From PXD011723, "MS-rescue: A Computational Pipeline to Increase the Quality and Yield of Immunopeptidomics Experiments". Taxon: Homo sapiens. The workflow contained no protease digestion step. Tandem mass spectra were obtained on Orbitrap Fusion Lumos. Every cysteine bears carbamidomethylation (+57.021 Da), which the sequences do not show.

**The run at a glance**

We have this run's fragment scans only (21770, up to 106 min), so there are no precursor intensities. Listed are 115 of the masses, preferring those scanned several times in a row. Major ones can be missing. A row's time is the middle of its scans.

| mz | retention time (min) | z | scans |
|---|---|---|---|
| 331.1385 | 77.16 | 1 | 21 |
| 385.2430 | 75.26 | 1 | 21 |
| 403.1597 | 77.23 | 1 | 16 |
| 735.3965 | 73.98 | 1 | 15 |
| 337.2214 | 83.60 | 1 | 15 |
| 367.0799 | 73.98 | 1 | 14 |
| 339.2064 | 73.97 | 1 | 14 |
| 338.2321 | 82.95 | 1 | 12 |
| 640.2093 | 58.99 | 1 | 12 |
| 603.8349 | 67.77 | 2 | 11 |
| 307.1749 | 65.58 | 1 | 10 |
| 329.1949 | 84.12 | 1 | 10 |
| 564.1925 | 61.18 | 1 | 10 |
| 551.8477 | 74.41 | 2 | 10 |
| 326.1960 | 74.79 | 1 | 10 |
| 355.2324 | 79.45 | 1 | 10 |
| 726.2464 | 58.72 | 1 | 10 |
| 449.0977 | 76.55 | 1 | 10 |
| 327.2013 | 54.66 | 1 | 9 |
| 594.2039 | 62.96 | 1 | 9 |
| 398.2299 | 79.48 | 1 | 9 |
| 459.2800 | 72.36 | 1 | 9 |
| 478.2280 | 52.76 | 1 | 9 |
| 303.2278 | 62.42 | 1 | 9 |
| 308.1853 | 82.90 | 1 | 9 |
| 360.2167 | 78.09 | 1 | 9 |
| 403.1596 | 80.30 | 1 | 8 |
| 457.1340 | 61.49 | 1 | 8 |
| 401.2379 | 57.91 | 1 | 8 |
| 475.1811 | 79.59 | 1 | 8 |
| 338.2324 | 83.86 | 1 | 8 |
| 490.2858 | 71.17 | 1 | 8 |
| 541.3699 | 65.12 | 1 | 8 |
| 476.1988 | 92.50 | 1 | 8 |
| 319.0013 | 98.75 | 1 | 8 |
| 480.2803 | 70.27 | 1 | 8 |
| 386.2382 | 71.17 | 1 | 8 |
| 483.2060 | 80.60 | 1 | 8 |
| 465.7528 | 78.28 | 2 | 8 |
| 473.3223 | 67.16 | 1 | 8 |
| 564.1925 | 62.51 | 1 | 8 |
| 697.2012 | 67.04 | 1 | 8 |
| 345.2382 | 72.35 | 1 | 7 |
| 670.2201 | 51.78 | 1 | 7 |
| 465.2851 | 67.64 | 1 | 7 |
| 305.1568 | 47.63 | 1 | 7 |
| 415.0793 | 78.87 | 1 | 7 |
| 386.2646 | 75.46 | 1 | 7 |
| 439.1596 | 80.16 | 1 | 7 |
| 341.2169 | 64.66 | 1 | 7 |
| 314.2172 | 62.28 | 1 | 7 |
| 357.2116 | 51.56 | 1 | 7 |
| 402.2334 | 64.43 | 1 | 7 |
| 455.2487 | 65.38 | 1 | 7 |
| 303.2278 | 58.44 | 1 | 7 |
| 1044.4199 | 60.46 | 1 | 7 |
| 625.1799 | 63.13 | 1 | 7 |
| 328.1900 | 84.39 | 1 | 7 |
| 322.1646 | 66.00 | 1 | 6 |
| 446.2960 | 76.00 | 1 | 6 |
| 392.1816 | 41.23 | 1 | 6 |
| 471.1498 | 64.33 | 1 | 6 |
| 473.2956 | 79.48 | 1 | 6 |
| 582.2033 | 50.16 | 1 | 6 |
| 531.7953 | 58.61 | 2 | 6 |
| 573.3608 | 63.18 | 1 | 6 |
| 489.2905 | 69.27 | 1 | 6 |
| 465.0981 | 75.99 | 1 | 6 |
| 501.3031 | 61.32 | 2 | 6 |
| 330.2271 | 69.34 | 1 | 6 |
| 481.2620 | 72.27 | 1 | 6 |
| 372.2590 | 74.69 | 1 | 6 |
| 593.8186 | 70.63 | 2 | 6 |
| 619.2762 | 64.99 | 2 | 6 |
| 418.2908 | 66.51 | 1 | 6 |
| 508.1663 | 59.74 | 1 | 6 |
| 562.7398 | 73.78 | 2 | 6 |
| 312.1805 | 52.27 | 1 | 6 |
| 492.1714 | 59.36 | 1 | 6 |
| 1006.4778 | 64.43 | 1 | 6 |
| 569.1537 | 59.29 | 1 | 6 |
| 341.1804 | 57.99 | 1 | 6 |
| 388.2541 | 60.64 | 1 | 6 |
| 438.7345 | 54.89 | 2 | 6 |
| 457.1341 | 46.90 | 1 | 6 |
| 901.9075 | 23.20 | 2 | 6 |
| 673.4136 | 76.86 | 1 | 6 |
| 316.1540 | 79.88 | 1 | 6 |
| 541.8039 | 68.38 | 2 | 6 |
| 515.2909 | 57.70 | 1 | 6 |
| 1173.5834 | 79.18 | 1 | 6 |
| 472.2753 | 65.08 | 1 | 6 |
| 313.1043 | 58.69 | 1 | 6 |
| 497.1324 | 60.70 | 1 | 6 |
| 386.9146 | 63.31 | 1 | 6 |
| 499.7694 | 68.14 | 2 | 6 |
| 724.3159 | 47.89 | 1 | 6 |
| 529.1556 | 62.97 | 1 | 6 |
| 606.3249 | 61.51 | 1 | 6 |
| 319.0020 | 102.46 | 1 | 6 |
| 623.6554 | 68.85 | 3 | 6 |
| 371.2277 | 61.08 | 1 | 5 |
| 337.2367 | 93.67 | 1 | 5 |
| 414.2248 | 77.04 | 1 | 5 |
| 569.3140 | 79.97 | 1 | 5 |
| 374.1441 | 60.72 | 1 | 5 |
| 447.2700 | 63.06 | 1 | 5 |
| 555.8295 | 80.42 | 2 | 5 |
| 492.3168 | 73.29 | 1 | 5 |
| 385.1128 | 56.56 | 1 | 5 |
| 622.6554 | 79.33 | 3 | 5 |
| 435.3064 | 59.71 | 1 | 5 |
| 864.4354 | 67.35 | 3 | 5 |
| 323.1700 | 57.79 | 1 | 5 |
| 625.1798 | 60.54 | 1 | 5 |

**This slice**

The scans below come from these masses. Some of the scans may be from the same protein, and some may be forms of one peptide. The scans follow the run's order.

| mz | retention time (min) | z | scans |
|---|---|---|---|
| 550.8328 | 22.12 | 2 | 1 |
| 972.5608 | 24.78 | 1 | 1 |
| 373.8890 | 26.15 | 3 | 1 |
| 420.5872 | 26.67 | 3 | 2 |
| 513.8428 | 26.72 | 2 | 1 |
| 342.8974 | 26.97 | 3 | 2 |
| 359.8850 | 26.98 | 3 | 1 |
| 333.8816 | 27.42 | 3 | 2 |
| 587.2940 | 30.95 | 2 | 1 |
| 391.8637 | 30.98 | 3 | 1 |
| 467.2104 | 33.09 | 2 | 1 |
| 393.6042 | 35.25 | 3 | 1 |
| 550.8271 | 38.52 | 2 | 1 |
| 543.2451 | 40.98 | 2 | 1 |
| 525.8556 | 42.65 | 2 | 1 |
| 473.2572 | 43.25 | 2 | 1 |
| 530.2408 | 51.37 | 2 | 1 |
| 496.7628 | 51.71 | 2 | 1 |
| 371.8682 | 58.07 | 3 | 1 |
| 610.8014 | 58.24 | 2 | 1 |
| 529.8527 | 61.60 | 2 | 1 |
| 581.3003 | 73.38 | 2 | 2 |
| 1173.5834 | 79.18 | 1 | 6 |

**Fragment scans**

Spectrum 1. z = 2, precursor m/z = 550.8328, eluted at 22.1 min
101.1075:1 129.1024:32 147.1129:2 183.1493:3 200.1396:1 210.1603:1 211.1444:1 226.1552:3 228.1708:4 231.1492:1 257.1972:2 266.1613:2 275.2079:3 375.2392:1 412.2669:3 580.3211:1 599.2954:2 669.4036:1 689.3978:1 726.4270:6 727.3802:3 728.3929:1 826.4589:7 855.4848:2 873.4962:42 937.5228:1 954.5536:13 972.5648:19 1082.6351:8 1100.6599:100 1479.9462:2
Putative IDs:
  KVFGGTVHKK | 99%
From: GMP synthase [glutamine-hydrolyzing] (GMPS, P49915)
Matched peaks: 147.1129 y(1)+ | 275.2079 y(2)+ | 412.2669 y(3)+ | 669.4036 y(6)+ | 726.4270 y(7)+ | 873.4962 y(8)+ | 972.5648 y(9)+ | 228.1708 b(2)+ | 375.2392 b(3)+ | 689.3978 b(7)+ | 826.4589 b(8)+ | 954.5536 b(9)+ | 129.1024 y(1)-H2O+ | 257.1972 y(2)-H2O+ | 855.4848 y(8)-H2O+ | 210.1603 b(2)-H2O+ | 211.1444 b(2)-NH3+ | 937.5228 b(9)-NH3+ | 101.1075 a(1)+ | 1100.6599 precursor+ | 266.1613 HK internal

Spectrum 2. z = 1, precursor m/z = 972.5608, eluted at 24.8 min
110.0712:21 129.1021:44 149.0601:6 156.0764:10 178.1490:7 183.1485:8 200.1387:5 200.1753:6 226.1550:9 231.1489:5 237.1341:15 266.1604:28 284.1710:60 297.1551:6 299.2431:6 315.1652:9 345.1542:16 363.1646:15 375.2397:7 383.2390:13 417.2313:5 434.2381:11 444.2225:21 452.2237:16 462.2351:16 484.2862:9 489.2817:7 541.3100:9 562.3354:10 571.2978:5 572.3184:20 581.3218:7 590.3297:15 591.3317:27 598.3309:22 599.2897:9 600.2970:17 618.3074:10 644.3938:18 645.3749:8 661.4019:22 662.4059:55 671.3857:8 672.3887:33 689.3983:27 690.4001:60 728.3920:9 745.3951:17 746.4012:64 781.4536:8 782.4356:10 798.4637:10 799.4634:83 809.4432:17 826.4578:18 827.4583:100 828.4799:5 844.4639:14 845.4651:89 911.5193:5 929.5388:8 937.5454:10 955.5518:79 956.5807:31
Against scan 1, the neutral mass is about 128.10 Da lighter. Recurring here: scan 1's b(3)+, b(7)+ and b(8)+. Moved by the same mass: that scan's y(3)+ to 284.1710 (y(2)+ here), y(6)+ to 541.3100 (y(5)+ here), y(7)+ to 598.3309 (y(6)+ here), y(8)+ to 745.3951 (y(7)+ here), y(9)+ to 844.4639 (y(8)+ here).
Putative IDs:
  KVFGGTVHK | 99%
From: GMP synthase [glutamine-hydrolyzing] (GMPS, P49915)
Matched peaks: 284.1710 y(2)+ | 383.2390 y(3)+ | 484.2862 y(4)+ | 541.3100 y(5)+ | 598.3309 y(6)+ | 745.3951 y(7)+ | 844.4639 y(8)+ | 375.2397 b(3)+ | 489.2817 b(5)+ | 590.3297 b(6)+ | 689.3983 b(7)+ | 826.4578 b(8)+ | 129.1021 y(1)-H2O+ | 266.1604 y(2)-H2O+ | 572.3184 b(6)-H2O+ | 671.3857 b(7)-H2O+ | 200.1753 a(2)+ | 562.3354 a(6)+ | 661.4019 a(7)+ | 798.4637 a(8)+ | 315.1652 GGTV internal | 363.1646 FGGT internal | 110.0712 Imm-H

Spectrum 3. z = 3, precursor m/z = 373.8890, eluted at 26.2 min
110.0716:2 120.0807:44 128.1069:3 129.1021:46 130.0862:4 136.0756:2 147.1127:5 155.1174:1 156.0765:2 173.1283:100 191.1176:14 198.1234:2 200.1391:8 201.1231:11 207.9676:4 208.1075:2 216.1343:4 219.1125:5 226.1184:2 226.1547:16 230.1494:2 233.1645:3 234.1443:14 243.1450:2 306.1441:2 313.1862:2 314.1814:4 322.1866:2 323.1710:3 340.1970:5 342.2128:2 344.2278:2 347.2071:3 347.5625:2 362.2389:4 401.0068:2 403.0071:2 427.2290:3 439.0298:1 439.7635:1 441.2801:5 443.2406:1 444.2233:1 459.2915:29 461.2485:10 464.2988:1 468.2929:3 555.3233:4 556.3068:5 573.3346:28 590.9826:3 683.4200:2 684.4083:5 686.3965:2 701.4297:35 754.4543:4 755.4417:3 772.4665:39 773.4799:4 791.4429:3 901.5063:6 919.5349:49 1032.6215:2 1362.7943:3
Putative IDs:
  SLFAKNPKSK | 99%
From: Splicing factor 3A subunit 3 (SF3A3, Q12874)
Matched peaks: 147.1127 y(1)+ | 234.1443 y(2)+ | 362.2389 y(3)+ | 459.2915 y(4)+ | 230.1494 y(4)++ | 573.3346 y(5)+ | 701.4297 y(6)+ | 772.4665 y(7)+ | 919.5349 y(8)+ | 1032.6215 y(9)+ | 201.1231 b(2)+ | 129.1021 y(1)-H2O+ | 130.0862 y(1)-NH3+ | 216.1343 y(2)-H2O+ | 344.2278 y(3)-H2O+ | 441.2801 y(4)-H2O+ | 555.3233 y(5)-H2O+ | 556.3068 y(5)-NH3+ | 683.4200 y(6)-H2O+ | 684.4083 y(6)-NH3+ | 342.2128 y(6)-H2O++ | 754.4543 y(7)-H2O+ | 755.4417 y(7)-NH3+ | 173.1283 a(2)+ | 191.1176 FA-CO internal | 200.1391 AK internal | 219.1125 FA internal | 226.1547 PK internal | 243.1450 KN internal | 313.1862 PKS internal | 314.1814 AKN internal | 340.1970 KNP internal | 347.2071 FAK internal | 427.2290 NPKS internal | 461.2485 FAKN internal | 468.2929 KNPK internal | 120.0807 Imm-F

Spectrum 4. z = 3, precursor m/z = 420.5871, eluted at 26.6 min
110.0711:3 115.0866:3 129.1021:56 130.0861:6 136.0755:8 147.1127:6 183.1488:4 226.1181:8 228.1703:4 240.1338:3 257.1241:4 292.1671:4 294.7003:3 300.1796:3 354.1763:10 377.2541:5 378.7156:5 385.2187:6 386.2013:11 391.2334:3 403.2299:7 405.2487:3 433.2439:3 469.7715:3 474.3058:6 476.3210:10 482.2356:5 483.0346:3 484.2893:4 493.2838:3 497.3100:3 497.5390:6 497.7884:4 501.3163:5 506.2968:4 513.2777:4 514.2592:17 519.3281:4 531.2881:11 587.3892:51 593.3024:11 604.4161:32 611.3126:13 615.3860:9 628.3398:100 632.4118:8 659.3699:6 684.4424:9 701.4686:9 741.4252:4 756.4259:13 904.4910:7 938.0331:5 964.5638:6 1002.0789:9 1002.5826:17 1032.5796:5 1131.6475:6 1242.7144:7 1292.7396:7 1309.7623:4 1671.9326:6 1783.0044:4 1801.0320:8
Putative IDs:
  KVKYLPQQQK | 99%
From: Protein mono-ADP-ribosyltransferase PARP4 (PARP4, Q9UKK3)
Matched peaks: 147.1127 y(1)+ | 403.2299 y(3)+ | 531.2881 y(4)+ | 628.3398 y(5)+ | 741.4252 y(6)+ | 904.4910 y(7)+ | 1032.5796 y(8)+ | 1131.6475 y(9)+ | 228.1703 b(2)+ | 519.3281 b(4)+ | 632.4118 b(5)+ | 129.1021 y(1)-H2O+ | 130.0861 y(1)-NH3+ | 385.2187 y(3)-H2O+ | 386.2013 y(3)-NH3+ | 513.2777 y(4)-H2O+ | 514.2592 y(4)-NH3+ | 611.3126 y(5)-NH3+ | 501.3163 b(4)-H2O+ | 615.3860 b(5)-NH3+ | 484.2893 b(8)-H2O++ | 604.4161 a(5)+ | 354.1763 PQQ internal | 391.2334 VKY internal | 405.2487 KYL internal | 482.2356 PQQQ internal | 136.0755 Imm-Y

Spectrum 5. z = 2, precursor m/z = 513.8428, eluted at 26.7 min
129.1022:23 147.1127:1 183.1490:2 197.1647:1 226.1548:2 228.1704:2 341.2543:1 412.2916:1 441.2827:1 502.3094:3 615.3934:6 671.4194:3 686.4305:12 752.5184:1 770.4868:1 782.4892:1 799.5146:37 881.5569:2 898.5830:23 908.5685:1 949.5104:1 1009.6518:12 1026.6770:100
Putative IDs:
  KVLALQARK | 99%
From: SRSF protein kinase 1 (SRPK1, Q96SB4)
Matched peaks: 147.1127 y(1)+ | 502.3094 y(4)+ | 615.3934 y(5)+ | 686.4305 y(6)+ | 799.5146 y(7)+ | 898.5830 y(8)+ | 228.1704 b(2)+ | 341.2543 b(3)+ | 412.2916 b(4)+ | 129.1022 y(1)-H2O+ | 782.4892 y(7)-NH3+ | 881.5569 y(8)-NH3+ | 441.2827 y(8)-NH3++ | 1026.6770 precursor+

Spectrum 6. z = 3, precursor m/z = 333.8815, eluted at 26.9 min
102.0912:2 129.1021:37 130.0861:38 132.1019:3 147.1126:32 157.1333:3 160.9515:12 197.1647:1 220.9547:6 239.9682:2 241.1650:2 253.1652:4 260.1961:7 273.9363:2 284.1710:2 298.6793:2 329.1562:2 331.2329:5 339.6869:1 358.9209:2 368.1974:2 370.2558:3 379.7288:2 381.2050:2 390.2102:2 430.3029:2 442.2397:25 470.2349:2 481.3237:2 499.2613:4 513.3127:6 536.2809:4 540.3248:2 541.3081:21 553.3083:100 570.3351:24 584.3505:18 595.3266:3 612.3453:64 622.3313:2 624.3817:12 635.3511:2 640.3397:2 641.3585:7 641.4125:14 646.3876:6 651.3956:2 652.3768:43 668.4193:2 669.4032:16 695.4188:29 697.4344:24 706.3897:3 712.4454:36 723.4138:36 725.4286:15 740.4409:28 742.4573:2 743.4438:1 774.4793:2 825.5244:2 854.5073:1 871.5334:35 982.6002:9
Putative IDs:
  KLRGDVAIK | 99%
From: Arfaptin-2 (ARFIP2, P53365)
Matched peaks: 147.1126 y(1)+ | 260.1961 y(2)+ | 331.2329 y(3)+ | 430.3029 y(4)+ | 379.7288 y(7)++ | 871.5334 y(8)+ | 570.3351 b(5)+ | 669.4032 b(6)+ | 740.4409 b(7)+ | 129.1021 y(1)-H2O+ | 130.0861 y(1)-NH3+ | 854.5073 y(8)-NH3+ | 553.3083 b(5)-NH3+ | 651.3956 b(6)-H2O+ | 652.3768 b(6)-NH3+ | 723.4138 b(7)-NH3+ | 641.4125 a(6)+ | 712.4454 a(7)+ | 329.1562 RGD internal | 442.2397 LRGD internal

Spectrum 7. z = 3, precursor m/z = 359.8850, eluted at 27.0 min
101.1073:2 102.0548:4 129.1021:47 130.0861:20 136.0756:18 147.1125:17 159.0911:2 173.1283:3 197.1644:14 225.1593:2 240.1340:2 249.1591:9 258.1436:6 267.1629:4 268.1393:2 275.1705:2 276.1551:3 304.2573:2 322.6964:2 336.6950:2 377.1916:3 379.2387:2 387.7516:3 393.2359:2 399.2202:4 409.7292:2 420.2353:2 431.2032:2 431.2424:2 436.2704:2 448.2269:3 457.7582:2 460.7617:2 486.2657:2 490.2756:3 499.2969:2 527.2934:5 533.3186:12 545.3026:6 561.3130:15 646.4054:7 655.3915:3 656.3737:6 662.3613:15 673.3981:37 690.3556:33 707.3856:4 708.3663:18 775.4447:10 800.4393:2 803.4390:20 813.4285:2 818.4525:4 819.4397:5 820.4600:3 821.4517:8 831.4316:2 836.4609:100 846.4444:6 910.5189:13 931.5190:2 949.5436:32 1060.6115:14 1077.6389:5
Putative IDs:
  KIYGRALEK | 99%
From: Mitochondrial import inner membrane translocase subunit Tim21 (TIMM21, Q9BVV7)
Matched peaks: 147.1125 y(1)+ | 276.1551 y(2)+ | 673.3981 y(6)+ | 836.4609 y(7)+ | 949.5436 y(8)+ | 129.1021 y(1)-H2O+ | 130.0861 y(1)-NH3+ | 258.1436 y(2)-H2O+ | 655.3915 y(6)-H2O+ | 656.3737 y(6)-NH3+ | 818.4525 y(7)-H2O+ | 819.4397 y(7)-NH3+ | 409.7292 y(7)-H2O++ | 225.1593 b(2)-NH3+ | 336.6950 b(6)-NH3++ | 393.2359 b(7)-NH3++ | 457.7582 b(8)-NH3++ | 101.1073 a(1)+ | 1077.6389 precursor+ | 377.1916 YGR internal | 448.2269 YGRA internal | 490.2756 IYGR internal | 102.0548 Imm-E | 136.0756 Imm-Y

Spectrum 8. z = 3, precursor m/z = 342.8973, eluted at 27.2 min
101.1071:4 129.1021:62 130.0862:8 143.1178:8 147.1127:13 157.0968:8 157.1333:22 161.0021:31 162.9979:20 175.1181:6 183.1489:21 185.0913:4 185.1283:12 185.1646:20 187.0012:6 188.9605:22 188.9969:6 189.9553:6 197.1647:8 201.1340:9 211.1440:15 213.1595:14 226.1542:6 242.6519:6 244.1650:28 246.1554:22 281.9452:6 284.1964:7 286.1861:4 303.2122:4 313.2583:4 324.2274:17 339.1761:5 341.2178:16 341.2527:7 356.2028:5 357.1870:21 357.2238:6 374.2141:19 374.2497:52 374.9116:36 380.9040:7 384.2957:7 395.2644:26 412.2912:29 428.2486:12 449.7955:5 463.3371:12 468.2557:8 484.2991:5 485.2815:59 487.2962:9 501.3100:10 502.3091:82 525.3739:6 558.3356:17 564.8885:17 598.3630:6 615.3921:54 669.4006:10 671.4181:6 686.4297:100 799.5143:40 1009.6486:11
The same neutral mass as scan 5, in a different charge state. The peaks in common include scan 5's b(3)+, b(4)+, y(1)+, y(4)+, y(5)+, y(6)+ and y(7)+.
Putative IDs:
  KVLALQARK | 99%
From: SRSF protein kinase 1 (SRPK1, Q96SB4)
Matched peaks: 147.1127 y(1)+ | 303.2122 y(2)+ | 374.2497 y(3)+ | 502.3091 y(4)+ | 615.3921 y(5)+ | 686.4297 y(6)+ | 799.5143 y(7)+ | 449.7955 y(8)++ | 341.2527 b(3)+ | 412.2912 b(4)+ | 525.3739 b(5)+ | 129.1021 y(1)-H2O+ | 130.0862 y(1)-NH3+ | 286.1861 y(2)-NH3+ | 357.2238 y(3)-NH3+ | 484.2991 y(4)-H2O+ | 485.2815 y(4)-NH3+ | 598.3630 y(5)-NH3+ | 669.4006 y(6)-NH3+ | 211.1440 b(2)-NH3+ | 324.2274 b(3)-NH3+ | 395.2644 b(4)-NH3+ | 101.1071 a(1)+ | 313.2583 a(3)+ | 384.2957 a(4)+ | 157.1333 LA-CO internal | 185.1283 LA internal | 185.1646 VL-CO internal | 213.1595 VL internal | 284.1964 VLA internal | 356.2028 QAR internal

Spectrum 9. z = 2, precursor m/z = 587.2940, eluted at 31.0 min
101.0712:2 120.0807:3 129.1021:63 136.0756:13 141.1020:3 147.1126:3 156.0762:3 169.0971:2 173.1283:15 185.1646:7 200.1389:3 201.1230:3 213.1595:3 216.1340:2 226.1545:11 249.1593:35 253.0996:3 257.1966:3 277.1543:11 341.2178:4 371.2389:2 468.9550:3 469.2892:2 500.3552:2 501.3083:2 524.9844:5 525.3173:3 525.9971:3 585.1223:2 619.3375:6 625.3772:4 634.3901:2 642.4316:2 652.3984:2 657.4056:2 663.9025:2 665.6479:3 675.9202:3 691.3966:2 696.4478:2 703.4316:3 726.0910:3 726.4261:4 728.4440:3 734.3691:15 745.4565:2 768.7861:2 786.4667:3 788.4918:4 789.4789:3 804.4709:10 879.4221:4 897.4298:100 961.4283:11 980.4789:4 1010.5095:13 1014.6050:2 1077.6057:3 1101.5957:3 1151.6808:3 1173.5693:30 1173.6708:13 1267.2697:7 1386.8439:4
Putative IDs:
  YIYDGKTGEK | 99%
From: WD repeat-containing protein 1 (WDR1, O75083)
Matched peaks: 147.1126 y(1)+ | 619.3375 y(6)+ | 734.3691 y(7)+ | 897.4298 y(8)+ | 1010.5095 y(9)+ | 277.1543 b(2)+ | 129.1021 y(1)-H2O+ | 879.4221 y(8)-H2O+ | 249.1593 a(2)+ | 1173.5693 precursor+ | 136.0756 Imm-Y

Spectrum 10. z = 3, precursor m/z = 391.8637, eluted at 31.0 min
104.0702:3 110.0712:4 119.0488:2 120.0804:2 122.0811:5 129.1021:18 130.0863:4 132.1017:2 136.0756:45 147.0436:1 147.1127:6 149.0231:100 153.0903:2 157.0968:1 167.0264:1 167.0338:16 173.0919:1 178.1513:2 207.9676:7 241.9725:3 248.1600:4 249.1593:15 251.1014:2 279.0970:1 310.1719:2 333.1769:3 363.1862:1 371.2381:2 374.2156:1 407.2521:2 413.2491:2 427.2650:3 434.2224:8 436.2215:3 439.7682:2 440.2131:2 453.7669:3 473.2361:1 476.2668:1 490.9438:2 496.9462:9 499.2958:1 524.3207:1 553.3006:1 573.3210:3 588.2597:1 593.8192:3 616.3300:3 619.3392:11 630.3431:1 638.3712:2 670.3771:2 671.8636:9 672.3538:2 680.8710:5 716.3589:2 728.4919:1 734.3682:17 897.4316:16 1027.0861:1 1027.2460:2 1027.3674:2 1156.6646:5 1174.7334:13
The same neutral mass as scan 9, in a different charge state and at about the same time. Recurring here: that scan's y(1)+, y(6)+, y(7)+ and y(8)+.
Putative IDs:
  YIYDGKTGEK | 99%
From: WD repeat-containing protein 1 (WDR1, O75083)
Matched peaks: 147.1127 y(1)+ | 333.1769 y(3)+ | 434.2224 y(4)+ | 619.3392 y(6)+ | 310.1719 y(6)++ | 734.3682 y(7)+ | 897.4316 y(8)+ | 440.2131 b(3)+ | 129.1021 y(1)-H2O+ | 130.0863 y(1)-NH3+ | 716.3589 y(7)-H2O+ | 249.1593 a(2)+ | 136.0756 Imm-Y

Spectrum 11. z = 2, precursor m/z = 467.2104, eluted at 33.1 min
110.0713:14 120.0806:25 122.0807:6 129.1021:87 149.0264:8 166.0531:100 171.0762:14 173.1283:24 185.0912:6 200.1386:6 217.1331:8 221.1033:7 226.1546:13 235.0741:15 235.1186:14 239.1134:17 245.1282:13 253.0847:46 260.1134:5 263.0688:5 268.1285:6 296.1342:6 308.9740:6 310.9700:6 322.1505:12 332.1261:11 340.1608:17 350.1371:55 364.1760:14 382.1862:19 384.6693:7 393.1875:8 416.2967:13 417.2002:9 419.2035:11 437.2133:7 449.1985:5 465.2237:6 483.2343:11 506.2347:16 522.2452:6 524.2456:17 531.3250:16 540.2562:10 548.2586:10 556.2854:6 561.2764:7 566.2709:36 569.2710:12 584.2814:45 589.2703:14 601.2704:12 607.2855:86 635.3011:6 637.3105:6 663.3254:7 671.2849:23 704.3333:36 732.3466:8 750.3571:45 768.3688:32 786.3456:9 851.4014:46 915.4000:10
Putative IDs:
  FPHTTPSM(+15.99) | 99%
From: Poly(rC)-binding protein 2 (PCBP2, Q15366)
Matched peaks: 166.0531 y(1)+ | 253.0847 y(2)+ | 350.1371 y(3)+ | 786.3456 y(7)+ | 245.1282 b(2)+ | 382.1862 b(3)+ | 483.2343 b(4)+ | 584.2814 b(5)+ | 768.3688 b(7)+ | 235.0741 y(2)-H2O+ | 332.1261 y(3)-H2O+ | 671.2849 y(6)-H2O+ | 384.6693 y(7)-H2O++ | 364.1760 b(3)-H2O+ | 465.2237 b(4)-H2O+ | 566.2709 b(5)-H2O+ | 663.3254 b(6)-H2O+ | 750.3571 b(7)-H2O+ | 217.1331 a(2)+ | 556.2854 a(5)+ | 185.0912 PS internal | 221.1033 HT-H2O internal | 235.1186 PH internal | 239.1134 HT internal | 322.1505 HTT-H2O internal | 340.1608 HTT internal | 437.2133 PHTT internal | 110.0713 Imm-H | 120.0806 Imm-F

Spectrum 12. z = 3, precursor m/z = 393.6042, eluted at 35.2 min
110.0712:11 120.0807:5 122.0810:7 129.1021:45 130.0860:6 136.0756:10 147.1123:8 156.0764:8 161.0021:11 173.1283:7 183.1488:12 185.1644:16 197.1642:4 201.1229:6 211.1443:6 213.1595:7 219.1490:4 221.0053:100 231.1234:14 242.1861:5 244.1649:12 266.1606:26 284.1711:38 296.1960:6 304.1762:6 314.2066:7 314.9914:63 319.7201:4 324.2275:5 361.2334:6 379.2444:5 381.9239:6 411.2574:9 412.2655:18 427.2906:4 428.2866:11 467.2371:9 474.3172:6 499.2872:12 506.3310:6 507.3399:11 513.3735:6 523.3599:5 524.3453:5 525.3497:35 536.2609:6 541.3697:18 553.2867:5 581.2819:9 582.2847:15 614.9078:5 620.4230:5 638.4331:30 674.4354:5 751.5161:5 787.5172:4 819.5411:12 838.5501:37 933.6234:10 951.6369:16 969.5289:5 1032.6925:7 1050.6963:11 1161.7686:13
Putative IDs:
  KVLSILLKHK | 99%
From: Nuclear factor NF-kappa-B p105 subunit (NFKB1, P19838)
Matched peaks: 147.1123 y(1)+ | 284.1711 y(2)+ | 412.2655 y(3)+ | 525.3497 y(4)+ | 638.4331 y(5)+ | 319.7201 y(5)++ | 751.5161 y(6)+ | 838.5501 y(7)+ | 951.6369 y(8)+ | 1050.6963 y(9)+ | 428.2866 b(4)+ | 541.3697 b(5)+ | 1032.6925 b(9)+ | 129.1021 y(1)-H2O+ | 130.0860 y(1)-NH3+ | 266.1606 y(2)-H2O+ | 507.3399 y(4)-H2O+ | 933.6234 y(8)-H2O+ | 211.1443 b(2)-NH3+ | 324.2275 b(3)-NH3+ | 411.2574 b(4)-NH3+ | 523.3599 b(5)-H2O+ | 524.3453 b(5)-NH3+ | 513.3735 a(5)+ | 296.1960 LSI-H2O internal | 314.2066 LSI internal | 379.2444 LKH internal | 427.2906 LSIL internal | 110.0712 Imm-H

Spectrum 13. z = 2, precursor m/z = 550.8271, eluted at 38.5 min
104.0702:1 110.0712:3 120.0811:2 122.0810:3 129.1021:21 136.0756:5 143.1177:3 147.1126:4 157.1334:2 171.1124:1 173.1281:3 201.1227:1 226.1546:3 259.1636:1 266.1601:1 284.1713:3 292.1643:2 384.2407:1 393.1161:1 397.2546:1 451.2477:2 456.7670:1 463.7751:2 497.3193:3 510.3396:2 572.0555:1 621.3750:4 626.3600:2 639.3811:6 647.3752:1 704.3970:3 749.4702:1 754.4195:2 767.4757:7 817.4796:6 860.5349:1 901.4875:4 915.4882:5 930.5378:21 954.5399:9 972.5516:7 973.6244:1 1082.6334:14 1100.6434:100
Putative IDs:
  GLYKELLHK | 99%
From: Sodium-dependent phosphate transporter 1 (SLC20A1, Q8WUM9)
Matched peaks: 147.1126 y(1)+ | 284.1713 y(2)+ | 397.2546 y(3)+ | 510.3396 y(4)+ | 639.3811 y(5)+ | 767.4757 y(6)+ | 384.2407 y(6)++ | 930.5378 y(7)+ | 171.1124 b(2)+ | 704.3970 b(6)+ | 817.4796 b(7)+ | 954.5399 b(8)+ | 129.1021 y(1)-H2O+ | 266.1601 y(2)-H2O+ | 621.3750 y(5)-H2O+ | 749.4702 y(6)-H2O+ | 456.7670 y(7)-H2O++ | 143.1177 a(2)+ | 1100.6434 precursor+ | 110.0712 Imm-H | 136.0756 Imm-Y

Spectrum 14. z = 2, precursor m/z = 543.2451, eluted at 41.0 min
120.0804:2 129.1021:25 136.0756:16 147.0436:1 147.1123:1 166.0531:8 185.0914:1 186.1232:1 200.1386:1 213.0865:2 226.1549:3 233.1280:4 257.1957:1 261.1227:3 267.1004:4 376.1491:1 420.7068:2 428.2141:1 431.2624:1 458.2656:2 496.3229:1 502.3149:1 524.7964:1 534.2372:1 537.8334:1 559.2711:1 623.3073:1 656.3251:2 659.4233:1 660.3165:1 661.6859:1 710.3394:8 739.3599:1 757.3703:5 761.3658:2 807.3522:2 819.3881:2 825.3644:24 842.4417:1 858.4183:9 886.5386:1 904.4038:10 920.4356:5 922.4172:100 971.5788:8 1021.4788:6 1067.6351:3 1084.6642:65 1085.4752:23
Putative IDs:
  YPDSKDLTM(+15.99) | 99%
From: Dual specificity tyrosine-phosphorylation-regulated kinase 4 (DYRK4, Q9NR20)
Matched peaks: 166.0531 y(1)+ | 267.1004 y(2)+ | 623.3073 y(5)+ | 710.3394 y(6)+ | 825.3644 y(7)+ | 922.4172 y(8)+ | 261.1227 b(2)+ | 376.1491 b(3)+ | 819.3881 b(7)+ | 920.4356 b(8)+ | 761.3658 y(7)-CH4SO+ | 807.3522 y(7)-H2O+ | 858.4183 y(8)-CH4SO+ | 904.4038 y(8)-H2O+ | 233.1280 a(2)+ | 534.2372 precursor-H2O++ | 1085.4752 precursor+ | 185.0914 PD-CO internal | 213.0865 PD internal | 428.2141 PDSK internal | 656.3251 PDSKDL internal | 136.0756 Imm-Y

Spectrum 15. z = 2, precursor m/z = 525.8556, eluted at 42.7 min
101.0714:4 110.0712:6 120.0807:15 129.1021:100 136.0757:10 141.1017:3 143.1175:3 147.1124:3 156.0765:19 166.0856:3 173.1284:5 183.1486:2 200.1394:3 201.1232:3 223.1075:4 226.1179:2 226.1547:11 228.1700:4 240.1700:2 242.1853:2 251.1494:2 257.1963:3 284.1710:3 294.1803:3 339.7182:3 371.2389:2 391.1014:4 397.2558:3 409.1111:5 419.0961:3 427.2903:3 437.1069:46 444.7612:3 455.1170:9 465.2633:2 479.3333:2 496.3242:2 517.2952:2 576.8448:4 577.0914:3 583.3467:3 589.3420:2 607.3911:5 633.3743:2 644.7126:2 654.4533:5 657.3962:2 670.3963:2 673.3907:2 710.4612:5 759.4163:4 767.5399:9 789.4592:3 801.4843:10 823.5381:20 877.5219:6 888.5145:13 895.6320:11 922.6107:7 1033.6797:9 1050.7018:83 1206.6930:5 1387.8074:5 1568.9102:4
Relative to scan 12, the neutral mass is about 128.09 Da lighter. Shifted by that mass: scan 12's y(2)+ to 156.0765 (y(1)+ here), y(3)+ to 284.1710 (y(2)+ here), y(4)+ to 397.2558 (y(3)+ here), y(7)+ to 710.4612 (y(6)+ here), y(8)+ to 823.5381 (y(7)+ here).
Putative IDs:
  KVLSILLKH | 99%
From: Nuclear factor NF-kappa-B p105 subunit (NFKB1, P19838)
Matched peaks: 156.0765 y(1)+ | 284.1710 y(2)+ | 397.2558 y(3)+ | 710.4612 y(6)+ | 823.5381 y(7)+ | 922.6107 y(8)+ | 228.1700 b(2)+ | 654.4533 b(6)+ | 767.5399 b(7)+ | 895.6320 b(8)+ | 1050.7018 precursor+ | 110.0712 Imm-H

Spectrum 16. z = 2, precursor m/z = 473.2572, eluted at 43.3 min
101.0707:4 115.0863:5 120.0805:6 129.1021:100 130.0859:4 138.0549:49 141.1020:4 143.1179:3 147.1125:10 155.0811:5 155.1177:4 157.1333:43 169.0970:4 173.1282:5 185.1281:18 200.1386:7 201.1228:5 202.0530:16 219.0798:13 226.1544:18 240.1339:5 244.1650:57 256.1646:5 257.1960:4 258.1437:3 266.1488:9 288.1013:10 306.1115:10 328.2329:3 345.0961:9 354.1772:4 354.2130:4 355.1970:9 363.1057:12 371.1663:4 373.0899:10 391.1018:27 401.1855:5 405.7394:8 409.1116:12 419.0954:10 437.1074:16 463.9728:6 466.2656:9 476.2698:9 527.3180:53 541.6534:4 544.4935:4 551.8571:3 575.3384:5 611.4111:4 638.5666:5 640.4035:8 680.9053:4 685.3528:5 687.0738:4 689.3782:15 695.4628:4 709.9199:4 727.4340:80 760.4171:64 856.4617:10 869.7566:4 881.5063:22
Putative IDs:
  AM(+15.99)SLPSVPK | 99%
From: C2 calcium-dependent domain-containing protein 4C (C2CD4C, Q8TF44)
Matched peaks: 147.1125 y(1)+ | 244.1650 y(2)+ | 527.3180 y(5)+ | 640.4035 y(6)+ | 727.4340 y(7)+ | 219.0798 b(2)+ | 306.1115 b(3)+ | 129.1021 y(1)-H2O+ | 130.0859 y(1)-NH3+ | 226.1544 y(2)-H2O+ | 856.4617 y(8)-H2O+ | 155.0811 b(2)-CH4SO+ | 288.1013 b(3)-H2O+ | 355.1970 b(4)-CH4SO+ | 401.1855 b(4)-H2O+

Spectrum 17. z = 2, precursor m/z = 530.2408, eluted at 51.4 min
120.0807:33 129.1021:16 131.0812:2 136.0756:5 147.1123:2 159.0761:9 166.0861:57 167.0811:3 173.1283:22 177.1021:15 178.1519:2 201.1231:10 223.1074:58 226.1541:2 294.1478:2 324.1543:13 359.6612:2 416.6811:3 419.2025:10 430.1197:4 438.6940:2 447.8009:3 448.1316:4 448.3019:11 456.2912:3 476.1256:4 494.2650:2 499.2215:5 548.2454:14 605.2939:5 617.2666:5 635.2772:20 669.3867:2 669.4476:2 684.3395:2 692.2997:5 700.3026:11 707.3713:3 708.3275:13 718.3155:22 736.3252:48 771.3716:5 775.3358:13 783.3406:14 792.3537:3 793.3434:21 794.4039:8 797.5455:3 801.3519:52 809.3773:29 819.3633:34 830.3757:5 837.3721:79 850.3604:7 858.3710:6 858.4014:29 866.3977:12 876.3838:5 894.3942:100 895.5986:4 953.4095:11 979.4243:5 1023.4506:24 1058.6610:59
Putative IDs:
  RFDESTTGF | 99%
From: RANBP2-like and GRIP domain-containing protein 1 (RGPD1, P0DJD0) (or a close relative)
Matched peaks: 166.0861 y(1)+ | 223.1074 y(2)+ | 324.1543 y(3)+ | 419.2025 b(3)+ | 548.2454 b(4)+ | 635.2772 b(5)+ | 736.3252 b(6)+ | 837.3721 b(7)+ | 894.3942 b(8)+ | 617.2666 b(5)-H2O+ | 718.3155 b(6)-H2O+ | 359.6612 b(6)-H2O++ | 819.3633 b(7)-H2O+ | 876.3838 b(8)-H2O+ | 438.6940 b(8)-H2O++ | 708.3275 a(6)+ | 809.3773 a(7)+ | 866.3977 a(8)+ | 131.0812 TG-CO internal | 159.0761 TG internal | 120.0807 Imm-F

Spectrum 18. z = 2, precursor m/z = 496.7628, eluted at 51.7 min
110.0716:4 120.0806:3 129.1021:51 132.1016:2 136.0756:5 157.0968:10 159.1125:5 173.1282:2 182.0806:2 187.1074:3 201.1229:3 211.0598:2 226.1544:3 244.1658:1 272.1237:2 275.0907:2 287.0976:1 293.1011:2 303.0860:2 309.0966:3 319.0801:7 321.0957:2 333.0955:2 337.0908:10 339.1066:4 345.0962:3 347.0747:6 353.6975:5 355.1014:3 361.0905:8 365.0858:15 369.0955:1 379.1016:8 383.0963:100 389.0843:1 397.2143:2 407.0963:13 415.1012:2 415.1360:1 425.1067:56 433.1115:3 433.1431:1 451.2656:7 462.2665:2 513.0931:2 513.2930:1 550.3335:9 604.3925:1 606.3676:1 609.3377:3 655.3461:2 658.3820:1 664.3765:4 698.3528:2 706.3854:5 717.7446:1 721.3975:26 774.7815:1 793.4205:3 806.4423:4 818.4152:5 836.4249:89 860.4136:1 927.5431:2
Putative IDs:
  GVDGNVRLY | 99%
From: WD repeat-containing protein 1 (WDR1, O75083)
Matched peaks: 182.0806 y(1)+ | 451.2656 y(3)+ | 550.3335 y(4)+ | 664.3765 y(5)+ | 721.3975 y(6)+ | 836.4249 y(7)+ | 157.0968 b(2)+ | 272.1237 b(3)+ | 698.3528 b(7)+ | 818.4152 y(7)-H2O+ | 397.2143 b(8)-H2O++ | 129.1021 a(2)+ | 287.0976 DGN internal | 136.0756 Imm-Y

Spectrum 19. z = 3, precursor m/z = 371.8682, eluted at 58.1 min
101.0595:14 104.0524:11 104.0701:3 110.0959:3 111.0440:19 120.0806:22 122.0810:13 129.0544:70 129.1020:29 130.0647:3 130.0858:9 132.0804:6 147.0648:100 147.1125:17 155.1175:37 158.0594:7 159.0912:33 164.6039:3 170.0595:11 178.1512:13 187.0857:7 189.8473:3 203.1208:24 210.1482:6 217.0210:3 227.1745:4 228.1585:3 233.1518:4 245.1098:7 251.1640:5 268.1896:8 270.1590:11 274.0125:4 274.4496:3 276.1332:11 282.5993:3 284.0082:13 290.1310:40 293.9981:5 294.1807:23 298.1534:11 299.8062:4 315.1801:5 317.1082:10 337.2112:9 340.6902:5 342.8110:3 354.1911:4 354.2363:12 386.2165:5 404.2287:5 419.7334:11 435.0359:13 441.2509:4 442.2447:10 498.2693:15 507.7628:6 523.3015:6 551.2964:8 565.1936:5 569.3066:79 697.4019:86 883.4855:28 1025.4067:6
Putative IDs:
  VMWKAGFFK | 99%
From: Integrin alpha-4 (ITGA4, P13612)
Matched peaks: 147.1125 y(1)+ | 294.1807 y(2)+ | 441.2509 y(3)+ | 498.2693 y(4)+ | 569.3066 y(5)+ | 697.4019 y(6)+ | 883.4855 y(7)+ | 442.2447 y(7)++ | 507.7628 y(8)++ | 129.1020 y(1)-H2O+ | 130.0858 y(1)-NH3+ | 340.6902 y(6)-NH3++ | 203.1208 a(2)+ | 276.1332 AGF internal | 386.2165 WKA internal | 404.2287 KAGF internal | 104.0524 Imm-M | 120.0806 Imm-F | 159.0912 Imm-W

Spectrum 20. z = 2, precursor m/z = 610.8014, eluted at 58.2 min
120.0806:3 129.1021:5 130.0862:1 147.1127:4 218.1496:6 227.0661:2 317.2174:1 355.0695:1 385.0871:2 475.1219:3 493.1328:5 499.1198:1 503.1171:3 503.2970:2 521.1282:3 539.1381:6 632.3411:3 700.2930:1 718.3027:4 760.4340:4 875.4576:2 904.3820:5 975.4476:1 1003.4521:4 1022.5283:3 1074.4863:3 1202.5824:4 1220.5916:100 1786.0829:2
Putative IDs:
  (-17.03)-QSFDKEWVAK | 99%
From: Cytochrome c oxidase subunit 4 isoform 1, mitochondrial (COX4I1, P13073)
Matched peaks: 147.1127 y(1)+ | 218.1496 y(2)+ | 317.2174 y(3)+ | 503.2970 y(4)+ | 632.3411 y(5)+ | 760.4340 y(6)+ | 875.4576 y(7)+ | 1022.5283 y(8)+ | 718.3027 b(6)+ | 904.3820 b(7)+ | 1003.4521 b(8)+ | 1074.4863 b(9)+ | 129.1021 y(1)-H2O+ | 130.0862 y(1)-NH3+ | 700.2930 b(6)-H2O+ | 1220.5916 precursor+ | 120.0806 Imm-F

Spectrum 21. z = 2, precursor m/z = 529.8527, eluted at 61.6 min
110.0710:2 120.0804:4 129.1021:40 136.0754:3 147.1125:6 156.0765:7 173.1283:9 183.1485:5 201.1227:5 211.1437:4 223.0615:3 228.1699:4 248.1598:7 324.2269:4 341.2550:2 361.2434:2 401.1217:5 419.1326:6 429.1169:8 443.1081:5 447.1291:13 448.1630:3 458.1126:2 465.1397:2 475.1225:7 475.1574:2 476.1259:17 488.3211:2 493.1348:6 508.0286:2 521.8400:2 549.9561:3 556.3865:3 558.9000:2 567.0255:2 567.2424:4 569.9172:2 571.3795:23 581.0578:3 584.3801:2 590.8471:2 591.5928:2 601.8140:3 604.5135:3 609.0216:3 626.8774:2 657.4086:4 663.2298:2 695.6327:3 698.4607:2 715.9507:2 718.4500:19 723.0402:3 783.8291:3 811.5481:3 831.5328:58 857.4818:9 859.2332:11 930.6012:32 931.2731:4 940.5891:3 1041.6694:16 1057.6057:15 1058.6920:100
Putative IDs:
  KVLFPLLTK | 99%
From: Golgi-specific brefeldin A-resistance guanine nucleotide exchange factor 1 (GBF1, Q92538)
Matched peaks: 147.1125 y(1)+ | 248.1598 y(2)+ | 361.2434 y(3)+ | 571.3795 y(5)+ | 718.4500 y(6)+ | 831.5328 y(7)+ | 930.6012 y(8)+ | 228.1699 b(2)+ | 341.2550 b(3)+ | 488.3211 b(4)+ | 698.4607 b(6)+ | 811.5481 b(7)+ | 129.1021 y(1)-H2O+ | 211.1437 b(2)-NH3+ | 324.2269 b(3)-NH3+ | 1058.6920 precursor+ | 120.0804 Imm-F

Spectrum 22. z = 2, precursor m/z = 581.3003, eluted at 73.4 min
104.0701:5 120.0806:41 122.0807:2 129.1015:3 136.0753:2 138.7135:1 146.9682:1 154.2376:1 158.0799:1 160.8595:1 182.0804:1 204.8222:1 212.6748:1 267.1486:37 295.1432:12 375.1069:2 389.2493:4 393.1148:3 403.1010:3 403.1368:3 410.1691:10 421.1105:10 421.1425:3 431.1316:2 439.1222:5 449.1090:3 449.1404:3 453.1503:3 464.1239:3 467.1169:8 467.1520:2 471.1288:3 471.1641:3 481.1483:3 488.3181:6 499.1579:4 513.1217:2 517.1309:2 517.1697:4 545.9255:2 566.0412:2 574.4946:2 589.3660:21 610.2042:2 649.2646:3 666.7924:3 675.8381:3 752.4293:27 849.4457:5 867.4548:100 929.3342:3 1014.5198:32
Putative IDs:
  FFPFSIQLY | 20%
  FFPAIYKEF | 15%
Different peptides fit this precursor.
From: Alpha-1,6-mannosyl-glycoprotein 2-beta-N-acetylglucosaminyltransferase (MGAT2, Q10469), if the peptide is right
Matched peaks, taking the likeliest candidate: 182.0804 y(1)+ | 1014.5198 y(8)+ | 295.1432 b(2)+ | 867.4548 b(7)+ | 849.4457 b(7)-H2O+ | 267.1486 a(2)+ | 120.0806 Imm-F | 136.0753 Imm-Y

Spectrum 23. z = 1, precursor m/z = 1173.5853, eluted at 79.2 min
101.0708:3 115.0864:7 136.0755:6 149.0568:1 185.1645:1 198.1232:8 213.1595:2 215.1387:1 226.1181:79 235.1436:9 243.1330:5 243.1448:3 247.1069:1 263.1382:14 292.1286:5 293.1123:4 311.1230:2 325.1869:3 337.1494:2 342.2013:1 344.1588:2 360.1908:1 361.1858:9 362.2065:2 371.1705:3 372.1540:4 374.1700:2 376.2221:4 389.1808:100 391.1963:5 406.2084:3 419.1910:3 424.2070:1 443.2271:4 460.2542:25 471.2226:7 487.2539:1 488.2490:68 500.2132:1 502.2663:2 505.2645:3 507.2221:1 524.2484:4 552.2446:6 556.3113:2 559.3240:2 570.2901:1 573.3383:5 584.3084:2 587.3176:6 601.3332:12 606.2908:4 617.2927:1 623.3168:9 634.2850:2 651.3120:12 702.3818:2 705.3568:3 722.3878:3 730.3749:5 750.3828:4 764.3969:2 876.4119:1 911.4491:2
Putative IDs:
  VYPQYVIEY | 99%
From: Zinc finger CCCH-type antiviral protein 1 (ZC3HAV1, Q7Z2W4)
Matched peaks: 311.1230 y(2)+ | 424.2070 y(3)+ | 911.4491 y(7)+ | 263.1382 b(2)+ | 360.1908 b(3)+ | 488.2490 b(4)+ | 651.3120 b(5)+ | 750.3828 b(6)+ | 293.1123 y(2)-H2O+ | 505.2645 y(4)-H2O+ | 471.2226 b(4)-NH3+ | 634.2850 b(5)-NH3+ | 235.1436 a(2)+ | 460.2542 a(4)+ | 623.3168 a(5)+ | 722.3878 a(6)+ | 342.2013 VIE internal | 376.2221 YVI internal | 389.1808 YPQ internal | 391.1963 QYV internal | 552.2446 YPQY internal | 601.3332 PQYVI internal | 730.3749 PQYVIE internal | 101.0708 Imm-Q | 136.0755 Imm-Y

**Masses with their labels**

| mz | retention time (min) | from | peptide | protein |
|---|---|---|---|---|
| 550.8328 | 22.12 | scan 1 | KVFGGTVHKK | GMPS |
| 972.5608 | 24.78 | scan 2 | KVFGGTVHK | GMPS |
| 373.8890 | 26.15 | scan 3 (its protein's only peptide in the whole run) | SLFAKNPKSK | SF3A3 (rests on one peptide) |
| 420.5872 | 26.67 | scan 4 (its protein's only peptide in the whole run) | KVKYLPQQQK | PARP4 (rests on one peptide) |
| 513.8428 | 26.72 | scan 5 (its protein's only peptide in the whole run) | KVLALQARK | SRPK1 (rests on one peptide) |
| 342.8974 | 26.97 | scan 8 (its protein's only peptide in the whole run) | KVLALQARK | SRPK1 (rests on one peptide) |
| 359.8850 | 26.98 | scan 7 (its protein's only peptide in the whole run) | KIYGRALEK | TIMM21 (rests on one peptide) |
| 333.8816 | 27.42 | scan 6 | KLRGDVAIK | ARFIP2 |
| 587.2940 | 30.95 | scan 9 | YIYDGKTGEK | WDR1 |
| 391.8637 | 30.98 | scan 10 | YIYDGKTGEK | WDR1 |
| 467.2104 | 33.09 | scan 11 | FPHTTPSM(+15.99) | PCBP2 |
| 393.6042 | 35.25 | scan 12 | KVLSILLKHK | NFKB1 |
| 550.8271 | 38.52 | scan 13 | GLYKELLHK | SLC20A1 |
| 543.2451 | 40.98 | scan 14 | YPDSKDLTM(+15.99) | DYRK4 |
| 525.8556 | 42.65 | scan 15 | KVLSILLKH | NFKB1 |
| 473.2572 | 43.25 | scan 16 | AM(+15.99)SLPSVPK | C2CD4C |
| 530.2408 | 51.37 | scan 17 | RFDESTTGF | RGPD1 (or a close relative) |
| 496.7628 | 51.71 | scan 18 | GVDGNVRLY | WDR1 |
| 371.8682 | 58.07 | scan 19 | VMWKAGFFK | ITGA4 |
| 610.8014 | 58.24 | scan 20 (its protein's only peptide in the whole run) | (-17.03)-QSFDKEWVAK | COX4I1 (rests on one peptide) |
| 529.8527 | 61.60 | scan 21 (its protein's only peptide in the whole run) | KVLFPLLTK | GBF1 (rests on one peptide) |
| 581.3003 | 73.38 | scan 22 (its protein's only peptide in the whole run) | FFPFSIQLY (only a guess) | MGAT2, if the peptide is right (rests on one peptide) |
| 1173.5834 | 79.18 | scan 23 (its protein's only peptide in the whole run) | VYPQYVIEY | ZC3HAV1 (rests on one peptide) |

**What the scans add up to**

- Scans 1 and 2: 2 peptides of GMP synthase [glutamine-hydrolyzing] (GMPS, P49915). These scans cover residues 112-121 of its 693 residues.
- Scans 9, 10 and 18: 2 peptides of WD repeat-containing protein 1 (WDR1, O75083). These scans cover residues 214-223 and 464-472 of its 606 residues.
- Scans 12 and 15: 2 peptides of Nuclear factor NF-kappa-B p105 subunit (NFKB1, P19838). These scans cover residues 629-638 of its 968 residues.